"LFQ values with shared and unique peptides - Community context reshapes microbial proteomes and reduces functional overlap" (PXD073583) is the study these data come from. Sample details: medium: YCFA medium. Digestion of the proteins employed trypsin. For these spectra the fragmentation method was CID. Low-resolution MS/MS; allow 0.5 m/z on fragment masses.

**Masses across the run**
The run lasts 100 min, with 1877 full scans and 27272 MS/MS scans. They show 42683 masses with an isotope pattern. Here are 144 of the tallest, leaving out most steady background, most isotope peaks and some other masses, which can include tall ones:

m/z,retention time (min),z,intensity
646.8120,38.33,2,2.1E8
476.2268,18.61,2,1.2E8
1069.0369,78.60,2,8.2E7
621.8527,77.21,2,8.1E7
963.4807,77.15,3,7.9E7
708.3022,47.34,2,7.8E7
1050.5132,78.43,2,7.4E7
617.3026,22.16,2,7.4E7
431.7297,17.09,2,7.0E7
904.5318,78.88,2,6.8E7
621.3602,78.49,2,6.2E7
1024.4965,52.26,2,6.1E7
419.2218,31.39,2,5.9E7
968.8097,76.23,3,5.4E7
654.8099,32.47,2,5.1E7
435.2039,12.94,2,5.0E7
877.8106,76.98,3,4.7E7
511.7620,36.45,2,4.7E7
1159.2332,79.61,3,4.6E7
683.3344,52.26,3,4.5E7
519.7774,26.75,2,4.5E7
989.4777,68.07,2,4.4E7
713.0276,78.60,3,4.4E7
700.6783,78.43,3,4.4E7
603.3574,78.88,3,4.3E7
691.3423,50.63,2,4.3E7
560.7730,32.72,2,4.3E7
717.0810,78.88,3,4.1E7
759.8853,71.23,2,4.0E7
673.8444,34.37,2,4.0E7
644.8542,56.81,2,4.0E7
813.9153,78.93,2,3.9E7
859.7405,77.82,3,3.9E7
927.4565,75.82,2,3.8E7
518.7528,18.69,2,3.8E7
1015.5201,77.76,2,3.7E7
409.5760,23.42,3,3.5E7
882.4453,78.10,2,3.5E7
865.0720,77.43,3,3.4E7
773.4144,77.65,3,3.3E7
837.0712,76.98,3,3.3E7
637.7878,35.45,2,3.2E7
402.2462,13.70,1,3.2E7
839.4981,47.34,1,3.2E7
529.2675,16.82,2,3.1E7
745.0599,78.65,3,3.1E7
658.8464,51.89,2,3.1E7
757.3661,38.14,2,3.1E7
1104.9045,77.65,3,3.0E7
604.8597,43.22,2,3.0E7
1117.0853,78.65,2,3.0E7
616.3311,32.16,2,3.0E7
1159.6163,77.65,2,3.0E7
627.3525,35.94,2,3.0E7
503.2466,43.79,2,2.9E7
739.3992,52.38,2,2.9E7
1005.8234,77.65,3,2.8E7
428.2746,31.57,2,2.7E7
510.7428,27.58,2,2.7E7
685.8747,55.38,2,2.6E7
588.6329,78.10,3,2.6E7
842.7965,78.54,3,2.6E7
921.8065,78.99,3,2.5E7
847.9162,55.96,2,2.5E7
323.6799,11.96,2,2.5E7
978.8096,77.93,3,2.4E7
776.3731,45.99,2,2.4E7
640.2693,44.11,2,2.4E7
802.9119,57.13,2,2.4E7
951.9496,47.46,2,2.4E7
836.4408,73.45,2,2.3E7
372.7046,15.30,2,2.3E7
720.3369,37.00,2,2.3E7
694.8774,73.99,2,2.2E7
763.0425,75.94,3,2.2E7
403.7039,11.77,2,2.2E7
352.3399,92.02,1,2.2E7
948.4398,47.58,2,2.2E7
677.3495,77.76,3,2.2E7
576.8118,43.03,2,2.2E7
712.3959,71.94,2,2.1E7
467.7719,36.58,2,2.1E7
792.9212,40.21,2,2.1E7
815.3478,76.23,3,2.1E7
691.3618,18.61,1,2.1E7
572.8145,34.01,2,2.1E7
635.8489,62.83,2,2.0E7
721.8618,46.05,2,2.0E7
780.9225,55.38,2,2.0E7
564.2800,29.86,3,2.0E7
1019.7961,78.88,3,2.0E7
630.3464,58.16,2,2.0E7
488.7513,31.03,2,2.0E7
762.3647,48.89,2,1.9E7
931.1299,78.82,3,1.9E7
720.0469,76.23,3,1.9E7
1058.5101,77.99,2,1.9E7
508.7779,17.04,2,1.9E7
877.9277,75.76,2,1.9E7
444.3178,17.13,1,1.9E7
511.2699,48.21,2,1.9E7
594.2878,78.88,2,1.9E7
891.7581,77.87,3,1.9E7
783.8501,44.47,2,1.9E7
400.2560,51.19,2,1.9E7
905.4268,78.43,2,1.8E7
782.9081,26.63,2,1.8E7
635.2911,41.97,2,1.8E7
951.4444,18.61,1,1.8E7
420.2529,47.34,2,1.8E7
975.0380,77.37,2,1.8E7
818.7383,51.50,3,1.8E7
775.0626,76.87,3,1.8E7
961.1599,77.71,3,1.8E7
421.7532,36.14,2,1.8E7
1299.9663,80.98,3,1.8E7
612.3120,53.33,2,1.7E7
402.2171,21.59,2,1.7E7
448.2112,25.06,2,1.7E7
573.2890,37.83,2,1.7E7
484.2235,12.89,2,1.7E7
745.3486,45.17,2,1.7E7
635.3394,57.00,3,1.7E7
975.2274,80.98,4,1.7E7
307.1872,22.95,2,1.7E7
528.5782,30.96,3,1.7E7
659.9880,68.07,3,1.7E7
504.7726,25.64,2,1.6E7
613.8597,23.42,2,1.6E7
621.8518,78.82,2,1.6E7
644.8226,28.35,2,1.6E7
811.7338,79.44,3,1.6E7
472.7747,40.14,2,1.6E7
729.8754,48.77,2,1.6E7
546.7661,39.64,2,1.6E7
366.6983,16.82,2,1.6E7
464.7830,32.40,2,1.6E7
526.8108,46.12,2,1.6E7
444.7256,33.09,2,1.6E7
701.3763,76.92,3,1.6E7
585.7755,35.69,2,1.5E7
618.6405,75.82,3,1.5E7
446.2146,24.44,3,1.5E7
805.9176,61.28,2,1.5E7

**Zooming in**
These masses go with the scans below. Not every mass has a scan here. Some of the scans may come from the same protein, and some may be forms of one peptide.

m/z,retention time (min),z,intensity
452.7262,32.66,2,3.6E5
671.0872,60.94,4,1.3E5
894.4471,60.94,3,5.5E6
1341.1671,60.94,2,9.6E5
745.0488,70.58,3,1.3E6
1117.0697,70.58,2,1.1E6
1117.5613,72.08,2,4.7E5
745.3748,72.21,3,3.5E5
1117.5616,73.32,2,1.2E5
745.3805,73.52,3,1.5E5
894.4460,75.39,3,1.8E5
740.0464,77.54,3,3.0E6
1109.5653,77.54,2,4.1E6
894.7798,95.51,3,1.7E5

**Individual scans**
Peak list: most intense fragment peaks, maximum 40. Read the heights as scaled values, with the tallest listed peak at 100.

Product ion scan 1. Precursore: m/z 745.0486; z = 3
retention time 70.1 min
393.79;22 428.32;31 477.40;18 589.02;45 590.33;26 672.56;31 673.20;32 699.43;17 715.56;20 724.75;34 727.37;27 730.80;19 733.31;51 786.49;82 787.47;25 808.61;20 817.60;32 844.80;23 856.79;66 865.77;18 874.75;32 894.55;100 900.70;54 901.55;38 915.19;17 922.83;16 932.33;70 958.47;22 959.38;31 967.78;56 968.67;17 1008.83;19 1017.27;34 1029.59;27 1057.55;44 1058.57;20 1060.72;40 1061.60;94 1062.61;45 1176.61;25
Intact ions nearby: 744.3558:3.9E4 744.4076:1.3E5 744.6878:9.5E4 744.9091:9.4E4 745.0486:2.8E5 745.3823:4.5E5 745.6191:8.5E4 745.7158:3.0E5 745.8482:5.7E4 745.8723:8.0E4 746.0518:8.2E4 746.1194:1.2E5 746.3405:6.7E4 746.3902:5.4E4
Peak identities: 477.40 [y5+], 590.33 [y6+], 786.49 [y8+], 393.79 [y8++], 900.70 [y9+], 1029.59 [y10+], 1176.61 [y11+], 589.02 [y11++], 817.60 [y16++], 874.75 [y17++], 967.78 [y18++], 1017.27 [y19++], 958.47 [b9+], 1057.55 [b10+], 724.75 [b13++], 808.61 [y16-H2O++], 715.56 [b13-H2O++], 787.47 [y8+ isotope], 901.55 [y9+ isotope], 1058.57 [b10+ isotope]
Ranking:
- TVVWNGPM[+15.9949]GVFENPVLATGTK (0.98)
From: Phosphoglycerate kinase (pgk, A0A1M6EF15, Butyrivibrio fibrisolvens)

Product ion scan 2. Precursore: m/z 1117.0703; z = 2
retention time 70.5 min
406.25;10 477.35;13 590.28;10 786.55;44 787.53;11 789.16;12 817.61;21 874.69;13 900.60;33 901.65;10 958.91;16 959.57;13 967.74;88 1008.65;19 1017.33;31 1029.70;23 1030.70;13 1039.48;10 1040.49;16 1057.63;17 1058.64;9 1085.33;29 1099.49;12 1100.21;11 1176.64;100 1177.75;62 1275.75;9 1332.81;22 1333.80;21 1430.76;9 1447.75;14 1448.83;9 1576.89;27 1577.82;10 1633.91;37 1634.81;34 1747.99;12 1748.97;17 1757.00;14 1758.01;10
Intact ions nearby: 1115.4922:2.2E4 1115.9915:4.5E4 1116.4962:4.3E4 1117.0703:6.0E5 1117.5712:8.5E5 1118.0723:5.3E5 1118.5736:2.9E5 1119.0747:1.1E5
The same neutral mass as scan 1, at another charge and at about the same time. The peaks in common include that scan's y8+, y9+, y10+, y11+, y16++, y17++, y18++ and y19++.
Peak identities: 406.25 [y4+], 477.35 [y5+], 786.55 [y8+], 900.60 [y9+], 1029.70 [y10+], 1176.64 [y11+], 1275.75 [y12+], 1332.81 [y13+], 1576.89 [y15+], 789.16 [y15++], 1633.91 [y16+], 817.61 [y16++], 1747.99 [y17+], 874.69 [y17++], 967.74 [y18++], 1017.33 [y19++], 1057.63 [b10+], 1447.75 [b13+], 1757.00 [b16+], 1040.49 [b10-NH3+], 1430.76 [b13-NH3+], 787.53 [y8+ isotope], 1030.70 [y10+ isotope], 1058.64 [b10+ isotope], 1177.75 [y11+ isotope], 1448.83 [b13+ isotope], 1577.82 [y15+ isotope], 1634.81 [y16+ isotope], 1758.01 [b16+ isotope]
Ranking:
- TVVWNGPM[+15.9949]GVFENPVLATGTK (0.99)
From: Phosphoglycerate kinase (pgk, A0A1M6EF15, Butyrivibrio fibrisolvens)

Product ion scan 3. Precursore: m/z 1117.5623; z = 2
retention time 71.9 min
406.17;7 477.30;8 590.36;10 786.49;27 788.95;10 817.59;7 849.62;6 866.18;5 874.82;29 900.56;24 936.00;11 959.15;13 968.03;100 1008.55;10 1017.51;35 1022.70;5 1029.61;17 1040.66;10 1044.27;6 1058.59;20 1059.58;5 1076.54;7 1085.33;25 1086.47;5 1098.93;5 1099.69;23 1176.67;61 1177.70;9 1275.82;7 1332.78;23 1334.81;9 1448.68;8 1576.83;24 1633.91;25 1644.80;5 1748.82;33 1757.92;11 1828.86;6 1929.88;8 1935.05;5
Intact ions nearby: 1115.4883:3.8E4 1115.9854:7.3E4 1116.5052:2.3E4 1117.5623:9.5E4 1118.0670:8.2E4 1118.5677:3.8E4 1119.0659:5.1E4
Relative to scan 2, the neutral mass is about 0.98 Da heavier. Recurring here: scan 2's y13+, y15+, y15++, y16+, y16++, y17++, y18++ and y19++.
Peak identities: 406.17 [y4+], 477.30 [y5+], 590.36 [y6+], 786.49 [y8+], 900.56 [y9+], 1029.61 [y10+], 1176.67 [y11+], 1275.82 [y12+], 1332.78 [y13+], 1576.83 [y15+], 788.95 [y15++], 1633.91 [y16+], 817.59 [y16++], 1748.82 [y17+], 874.82 [y17++], 1935.05 [y18+], 968.03 [y18++], 1017.51 [y19++], 1058.59 [b10+], 1334.81 [b12+], 1448.68 [b13+], 1644.80 [b15+], 1757.92 [b16+], 1828.86 [b17+], 1929.88 [b18+], 866.18 [y17-H2O++], 959.15 [y18-H2O++], 1008.55 [y19-H2O++], 1040.66 [b10-H2O+], 1059.58 [b10+ isotope], 1177.70 [y11+ isotope]
Ranking:
- TVVWN[+0.9840]GPM[+15.9949]GVFENPVLATGTK (0.98)
From: Phosphoglycerate kinase (pgk, A0A1M6EF15, Butyrivibrio fibrisolvens)

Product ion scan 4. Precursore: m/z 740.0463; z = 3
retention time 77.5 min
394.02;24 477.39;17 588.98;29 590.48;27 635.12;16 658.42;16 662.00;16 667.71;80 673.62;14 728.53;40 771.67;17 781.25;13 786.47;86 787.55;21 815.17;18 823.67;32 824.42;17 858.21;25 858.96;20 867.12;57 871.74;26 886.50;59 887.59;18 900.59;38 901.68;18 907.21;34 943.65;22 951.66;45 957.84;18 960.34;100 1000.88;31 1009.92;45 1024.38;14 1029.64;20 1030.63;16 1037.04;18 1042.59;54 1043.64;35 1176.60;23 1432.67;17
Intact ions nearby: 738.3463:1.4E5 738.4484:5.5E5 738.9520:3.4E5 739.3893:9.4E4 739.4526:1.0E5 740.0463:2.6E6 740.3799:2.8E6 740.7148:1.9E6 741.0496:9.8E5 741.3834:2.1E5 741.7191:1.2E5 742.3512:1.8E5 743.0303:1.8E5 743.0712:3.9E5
Compared with scan 3, the neutral mass is about 15.99 Da lighter. Recurring here: that scan's y5+, y6+, y8+, y9+, y10+ and y11+. Shifted by that mass, divided by the ion's charge: that scan's b10+ to 1042.59, b13+ to 1432.67, y15++ to 781.25, y17++ to 867.12, y18++ to 960.34.
Peak identities: 477.39 [y5+], 590.48 [y6+], 786.47 [y8+], 394.02 [y8++], 900.59 [y9+], 1029.64 [y10+], 1176.60 [y11+], 588.98 [y11++], 781.25 [y15++], 867.12 [y17++], 960.34 [y18++], 1009.92 [y19++], 658.42 [b6+], 886.50 [b8+], 943.65 [b9+], 1042.59 [b10+], 1432.67 [b13+], 815.17 [b15++], 871.74 [b16++], 907.21 [b17++], 957.84 [b18++], 858.21 [y17-H2O++], 787.55 [y8+ isotope], 887.59 [b8+ isotope], 901.68 [y9+ isotope], 1030.63 [y10+ isotope], 1043.64 [b10+ isotope]
Ranking:
- TVVWN[+0.9840]GPMGVFENPVLATGTK (0.95)
From: Phosphoglycerate kinase (pgk, A0A1M6EF15, Butyrivibrio fibrisolvens)

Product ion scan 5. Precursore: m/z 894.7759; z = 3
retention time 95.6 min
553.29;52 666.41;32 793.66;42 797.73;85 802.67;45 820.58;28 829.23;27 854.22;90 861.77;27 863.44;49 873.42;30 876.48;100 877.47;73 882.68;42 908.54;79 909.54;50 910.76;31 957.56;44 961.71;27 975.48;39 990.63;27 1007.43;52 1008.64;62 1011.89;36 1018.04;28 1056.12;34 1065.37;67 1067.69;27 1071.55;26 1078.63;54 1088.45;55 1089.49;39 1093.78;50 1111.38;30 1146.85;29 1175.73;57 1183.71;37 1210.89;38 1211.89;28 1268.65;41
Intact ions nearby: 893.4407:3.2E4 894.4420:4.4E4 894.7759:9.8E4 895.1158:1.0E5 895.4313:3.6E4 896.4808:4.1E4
Peak identities: 553.29 [y5+], 666.41 [y6+], 1008.64 [y9+], 797.73 [y17++], 961.71 [y20++], 1011.89 [y21++], 975.48 [b10+], 1088.45 [b11+], 802.67 [b18++], 1065.37 [b23++], 1175.73 [b25++], 1268.65 [b27++], 990.63 [y9-H2O+], 793.66 [b18-H2O++], 829.23 [b19-H2O++], 1089.49 [b11+ isotope]
Ranking:
- ALSETSATTIIGGGDSAAAVN[+0.9840]QLGYADK (0.25)
- other (0.75)
From: Phosphoglycerate kinase (pgk, A0A1M6EF15, Butyrivibrio fibrisolvens), if the peptide is right

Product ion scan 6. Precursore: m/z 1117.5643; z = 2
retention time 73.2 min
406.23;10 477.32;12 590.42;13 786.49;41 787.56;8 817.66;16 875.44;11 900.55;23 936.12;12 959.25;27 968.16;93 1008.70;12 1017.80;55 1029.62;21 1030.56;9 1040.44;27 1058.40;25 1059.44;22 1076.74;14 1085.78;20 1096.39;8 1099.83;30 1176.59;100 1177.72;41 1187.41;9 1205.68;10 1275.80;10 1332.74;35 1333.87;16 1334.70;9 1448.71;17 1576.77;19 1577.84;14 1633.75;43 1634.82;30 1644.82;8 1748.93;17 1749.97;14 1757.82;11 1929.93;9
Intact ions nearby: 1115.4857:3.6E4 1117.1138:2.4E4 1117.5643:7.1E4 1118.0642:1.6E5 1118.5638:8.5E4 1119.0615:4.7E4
Same precursor as scan 3. Shared peaks include scan 3's y12+, y13+, y15+, y16+, y16++, y17+, y18++ and y19++.
Peak identities: 406.23 [y4+], 477.32 [y5+], 590.42 [y6+], 786.49 [y8+], 900.55 [y9+], 1029.62 [y10+], 1176.59 [y11+], 1275.80 [y12+], 1332.74 [y13+], 1576.77 [y15+], 1633.75 [y16+], 817.66 [y16++], 1748.93 [y17+], 968.16 [y18++], 1017.80 [y19++], 1058.40 [b10+], 1205.68 [b11+], 1448.71 [b13+], 1644.82 [b15+], 1757.82 [b16+], 1929.93 [b18+], 1008.70 [y19-H2O++], 1040.44 [b10-H2O+], 1187.41 [b11-H2O+], 959.25 [b9+ or y18-H2O++], 787.56 [y8+ isotope], 1030.56 [y10+ isotope], 1177.72 [y11+ isotope], 1333.87 [y13+ isotope], 1577.84 [y15+ isotope], 1634.82 [y16+ isotope], 1749.97 [y17+ isotope]
Ranking:
- TVVWN[+0.9840]GPM[+15.9949]GVFENPVLATGTK (0.95)
From: Phosphoglycerate kinase (pgk, A0A1M6EF15, Butyrivibrio fibrisolvens)

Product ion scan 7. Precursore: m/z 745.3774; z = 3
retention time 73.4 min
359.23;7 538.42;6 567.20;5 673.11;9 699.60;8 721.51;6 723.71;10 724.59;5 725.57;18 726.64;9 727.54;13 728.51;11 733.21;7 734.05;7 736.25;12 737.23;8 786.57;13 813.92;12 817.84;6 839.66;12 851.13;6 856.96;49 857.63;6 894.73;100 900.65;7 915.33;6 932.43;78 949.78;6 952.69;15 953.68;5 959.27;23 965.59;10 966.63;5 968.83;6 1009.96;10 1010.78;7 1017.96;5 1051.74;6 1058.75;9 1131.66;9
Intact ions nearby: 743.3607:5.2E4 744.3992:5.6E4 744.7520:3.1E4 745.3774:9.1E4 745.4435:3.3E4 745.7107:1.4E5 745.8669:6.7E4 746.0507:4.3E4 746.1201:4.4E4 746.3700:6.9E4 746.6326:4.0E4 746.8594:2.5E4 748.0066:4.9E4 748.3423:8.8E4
Peak identities: 786.57 [y8+], 900.65 [y9+], 817.84 [y16++], 915.33 [b17++], 965.59 [b18++], 813.92 [b15-H2O++], 727.54 [a7+], 959.27 [y18-H2O++ or b9+], 1058.75 [b10+ or y20-NH3++]
Ranking:
- TVVWN[+0.9840]GPM[+15.9949]GVFENPVLATGTK (0.50)
- other (0.50)
From: Phosphoglycerate kinase (pgk, A0A1M6EF15, Butyrivibrio fibrisolvens), if the peptide is right

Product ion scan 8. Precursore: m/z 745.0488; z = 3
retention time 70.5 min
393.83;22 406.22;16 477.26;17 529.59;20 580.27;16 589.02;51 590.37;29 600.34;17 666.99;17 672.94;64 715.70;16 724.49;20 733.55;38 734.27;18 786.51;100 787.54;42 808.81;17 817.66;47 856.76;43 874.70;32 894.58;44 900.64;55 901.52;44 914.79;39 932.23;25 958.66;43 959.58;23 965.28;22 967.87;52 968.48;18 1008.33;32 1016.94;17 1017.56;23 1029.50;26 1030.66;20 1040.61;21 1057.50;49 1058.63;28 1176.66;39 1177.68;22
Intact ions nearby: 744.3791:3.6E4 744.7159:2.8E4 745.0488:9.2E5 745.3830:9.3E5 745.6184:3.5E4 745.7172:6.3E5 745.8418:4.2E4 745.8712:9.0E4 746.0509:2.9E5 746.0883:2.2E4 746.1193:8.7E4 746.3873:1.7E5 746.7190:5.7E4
Same precursor as scan 1 and at about the same time. Shared peaks include that scan's y9+, y10+, y11+, y11++, y16++, y17++, y18++ and y19++.
Peak identities: 406.22 [y4+], 477.26 [y5+], 590.37 [y6+], 786.51 [y8+], 393.83 [y8++], 900.64 [y9+], 1029.50 [y10+], 1176.66 [y11+], 589.02 [y11++], 666.99 [y13++], 817.66 [y16++], 874.70 [y17++], 967.87 [y18++], 1016.94 [y19++], 600.34 [b5+], 1057.50 [b10+], 529.59 [b10++], 724.49 [b13++], 914.79 [b17++], 965.28 [b18++], 958.66 [b9+ or y18-H2O++], 787.54 [y8+ isotope], 1030.66 [y10+ isotope], 1058.63 [b10+ isotope], 1177.68 [y11+ isotope]
Ranking:
- TVVWNGPM[+15.9949]GVFENPVLATGTK (0.99)
From: Phosphoglycerate kinase (pgk, A0A1M6EF15, Butyrivibrio fibrisolvens)

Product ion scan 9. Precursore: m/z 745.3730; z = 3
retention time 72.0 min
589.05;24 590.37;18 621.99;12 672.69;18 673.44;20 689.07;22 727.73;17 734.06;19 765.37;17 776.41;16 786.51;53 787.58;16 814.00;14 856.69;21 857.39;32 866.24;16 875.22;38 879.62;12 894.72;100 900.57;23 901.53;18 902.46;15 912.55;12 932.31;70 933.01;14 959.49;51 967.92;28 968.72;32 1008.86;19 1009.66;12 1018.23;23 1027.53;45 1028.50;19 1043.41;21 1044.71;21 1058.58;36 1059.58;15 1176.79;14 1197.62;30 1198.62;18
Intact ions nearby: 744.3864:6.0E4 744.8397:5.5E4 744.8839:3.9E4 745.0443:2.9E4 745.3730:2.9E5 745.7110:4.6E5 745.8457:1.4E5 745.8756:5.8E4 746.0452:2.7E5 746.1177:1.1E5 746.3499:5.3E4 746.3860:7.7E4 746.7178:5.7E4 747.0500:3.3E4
Same neutral mass as scan 3, in a different charge state and at about the same time. The peaks in common include scan 3's b10+, y6+, y8+, y9+, y11+, y17++ and y18++.
Peak identities: 590.37 [y6+], 786.51 [y8+], 900.57 [y9+], 1176.79 [y11+], 589.05 [y11++], 875.22 [y17++], 967.92 [y18++], 959.49 [b9+], 1058.58 [b10+], 879.62 [b16++], 1044.71 [b20++], 814.00 [b15-H2O++], 787.58 [y8+ isotope], 1059.58 [b10+ isotope]
Ranking:
- TVVWN[+0.9840]GPM[+15.9949]GVFENPVLATGTK (0.80)
- other (0.20)
From: Phosphoglycerate kinase (pgk, A0A1M6EF15, Butyrivibrio fibrisolvens), if the peptide is right

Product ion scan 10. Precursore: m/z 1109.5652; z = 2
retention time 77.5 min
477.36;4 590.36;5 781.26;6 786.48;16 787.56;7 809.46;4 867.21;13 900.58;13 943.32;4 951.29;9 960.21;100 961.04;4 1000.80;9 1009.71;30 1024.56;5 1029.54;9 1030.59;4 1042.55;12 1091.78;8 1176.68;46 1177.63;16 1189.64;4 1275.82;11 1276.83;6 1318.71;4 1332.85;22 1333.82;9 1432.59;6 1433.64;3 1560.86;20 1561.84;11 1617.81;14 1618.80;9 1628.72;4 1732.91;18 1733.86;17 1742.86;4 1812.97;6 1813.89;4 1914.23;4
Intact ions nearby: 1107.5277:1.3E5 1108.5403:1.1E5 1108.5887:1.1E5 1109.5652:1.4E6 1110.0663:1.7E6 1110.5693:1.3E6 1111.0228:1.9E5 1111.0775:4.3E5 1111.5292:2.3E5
The same neutral mass as scan 4, in a different charge state and at about the same time. Recurring here: scan 4's y8+, y9+, y10+, y11+, y15++, y17++, y18++ and y19++.
Peak identities: 477.36 [y5+], 590.36 [y6+], 786.48 [y8+], 900.58 [y9+], 1029.54 [y10+], 1176.68 [y11+], 1275.82 [y12+], 1332.85 [y13+], 1560.86 [y15+], 781.26 [y15++], 1617.81 [y16+], 809.46 [y16++], 1732.91 [y17+], 867.21 [y17++], 960.21 [y18++], 1009.71 [y19++], 1042.55 [b10+], 1189.64 [b11+], 1318.71 [b12+], 1432.59 [b13+], 1628.72 [b15+], 1812.97 [b17+], 951.29 [y18-H2O++], 1000.80 [y19-H2O++], 1024.56 [b10-H2O+], 787.56 [y8+ isotope], 1030.59 [y10+ isotope], 1177.63 [y11+ isotope], 1276.83 [y12+ isotope], 1333.82 [y13+ isotope], 1433.64 [b13+ isotope], 1561.84 [y15+ isotope], 1618.80 [y16+ isotope], 1733.86 [y17+ isotope], 1813.89 [b17+ isotope]
Ranking:
- TVVWN[+0.9840]GPMGVFENPVLATGTK (0.95)
From: Phosphoglycerate kinase (pgk, A0A1M6EF15, Butyrivibrio fibrisolvens)

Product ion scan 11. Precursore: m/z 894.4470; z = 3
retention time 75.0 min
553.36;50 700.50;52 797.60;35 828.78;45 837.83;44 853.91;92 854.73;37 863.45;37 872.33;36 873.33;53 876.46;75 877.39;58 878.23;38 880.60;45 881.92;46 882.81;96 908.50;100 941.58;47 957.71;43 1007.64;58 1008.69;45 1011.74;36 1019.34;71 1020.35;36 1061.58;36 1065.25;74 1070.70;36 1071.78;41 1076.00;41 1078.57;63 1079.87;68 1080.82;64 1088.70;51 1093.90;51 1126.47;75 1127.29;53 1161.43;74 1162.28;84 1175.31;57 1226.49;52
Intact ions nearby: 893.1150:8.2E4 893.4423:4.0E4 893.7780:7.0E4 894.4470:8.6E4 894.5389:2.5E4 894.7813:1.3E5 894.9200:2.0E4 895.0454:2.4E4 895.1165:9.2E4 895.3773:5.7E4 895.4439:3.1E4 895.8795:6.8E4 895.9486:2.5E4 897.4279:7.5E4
Peak identities: 553.36 [y5+], 908.50 [y8+], 1007.64 [y9+], 1078.57 [y10+], 797.60 [y17++], 853.91 [y18++], 1011.74 [y21++], 1088.70 [b11+], 1065.25 [b23++], 1093.90 [b24++], 1175.31 [b25++]
Ranking:
- ALSETSATTIIGGGDSAAAVNQLGYADK (0.90)
From: Phosphoglycerate kinase (pgk, A0A1M6EF15, Butyrivibrio fibrisolvens)

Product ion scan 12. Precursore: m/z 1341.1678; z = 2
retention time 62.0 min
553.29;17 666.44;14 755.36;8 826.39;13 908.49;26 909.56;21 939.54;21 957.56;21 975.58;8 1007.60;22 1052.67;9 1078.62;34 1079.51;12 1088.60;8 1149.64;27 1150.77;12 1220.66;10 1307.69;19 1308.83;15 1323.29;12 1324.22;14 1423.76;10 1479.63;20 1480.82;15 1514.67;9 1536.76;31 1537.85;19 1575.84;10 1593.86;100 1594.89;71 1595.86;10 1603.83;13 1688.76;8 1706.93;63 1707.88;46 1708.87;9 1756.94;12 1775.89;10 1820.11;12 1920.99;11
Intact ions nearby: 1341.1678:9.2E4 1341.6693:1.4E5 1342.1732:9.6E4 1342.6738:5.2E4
Same neutral mass as scan 11, in a different charge state, but 13 min earlier. Shared peaks include scan 11's b11+, y5+, y8+, y9+ and y10+.
Peak identities: 553.29 [y5+], 666.44 [y6+], 908.49 [y8+], 1007.60 [y9+], 1078.62 [y10+], 1149.64 [y11+], 1220.66 [y12+], 1307.69 [y13+], 1479.63 [y15+], 1536.76 [y16+], 1593.86 [y17+], 1706.93 [y18+], 1820.11 [y19+], 1920.99 [y20+], 975.58 [b10+], 1088.60 [b11+], 1603.83 [b18+], 957.56 [b10-H2O+], 1575.84 [y17-H2O+ or a18+], 1079.51 [y10+ isotope], 1150.77 [y11+ isotope], 1308.83 [y13+ isotope], 1480.82 [y15+ isotope], 1537.85 [y16+ isotope], 1594.89 [y17+ isotope], 1707.88 [y18+ isotope]
Ranking:
- ALSETSATTIIGGGDSAAAVNQLGYADK (0.99)
From: Phosphoglycerate kinase (pgk, A0A1M6EF15, Butyrivibrio fibrisolvens)

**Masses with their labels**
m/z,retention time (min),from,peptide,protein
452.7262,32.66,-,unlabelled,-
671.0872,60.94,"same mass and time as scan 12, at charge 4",ALSETSATTIIGGGDSAAAVNQLGYADK,pgk
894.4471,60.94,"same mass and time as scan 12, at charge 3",ALSETSATTIIGGGDSAAAVNQLGYADK,pgk
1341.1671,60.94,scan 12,ALSETSATTIIGGGDSAAAVNQLGYADK,pgk
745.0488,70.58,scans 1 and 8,TVVWNGPM[+15.9949]GVFENPVLATGTK,pgk
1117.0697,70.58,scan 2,TVVWNGPM[+15.9949]GVFENPVLATGTK,pgk
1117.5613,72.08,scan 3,TVVWN[+0.9840]GPM[+15.9949]GVFENPVLATGTK,pgk
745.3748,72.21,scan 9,TVVWN[+0.9840]GPM[+15.9949]GVFENPVLATGTK (uncertain),"pgk, if the peptide is right"
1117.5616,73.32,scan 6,TVVWN[+0.9840]GPM[+15.9949]GVFENPVLATGTK,pgk
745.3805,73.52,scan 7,TVVWN[+0.9840]GPM[+15.9949]GVFENPVLATGTK (only a guess),"pgk, if the peptide is right"
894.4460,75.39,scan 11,ALSETSATTIIGGGDSAAAVNQLGYADK,pgk
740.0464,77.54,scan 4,TVVWN[+0.9840]GPMGVFENPVLATGTK,pgk
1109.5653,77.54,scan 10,TVVWN[+0.9840]GPMGVFENPVLATGTK,pgk
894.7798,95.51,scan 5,ALSETSATTIIGGGDSAAAVN[+0.9840]QLGYADK (only a guess),"pgk, if the peptide is right"

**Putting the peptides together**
- Scans 1, 2, 3, 4, 6, 8, 10, 11 and 12: 2 peptides of Phosphoglycerate kinase (pgk, A0A1M6EF15, Butyrivibrio fibrisolvens). These scans cover residues 330-350 and 355-382 of its 412 residues. Scans 5, 7 and 9 may belong here too.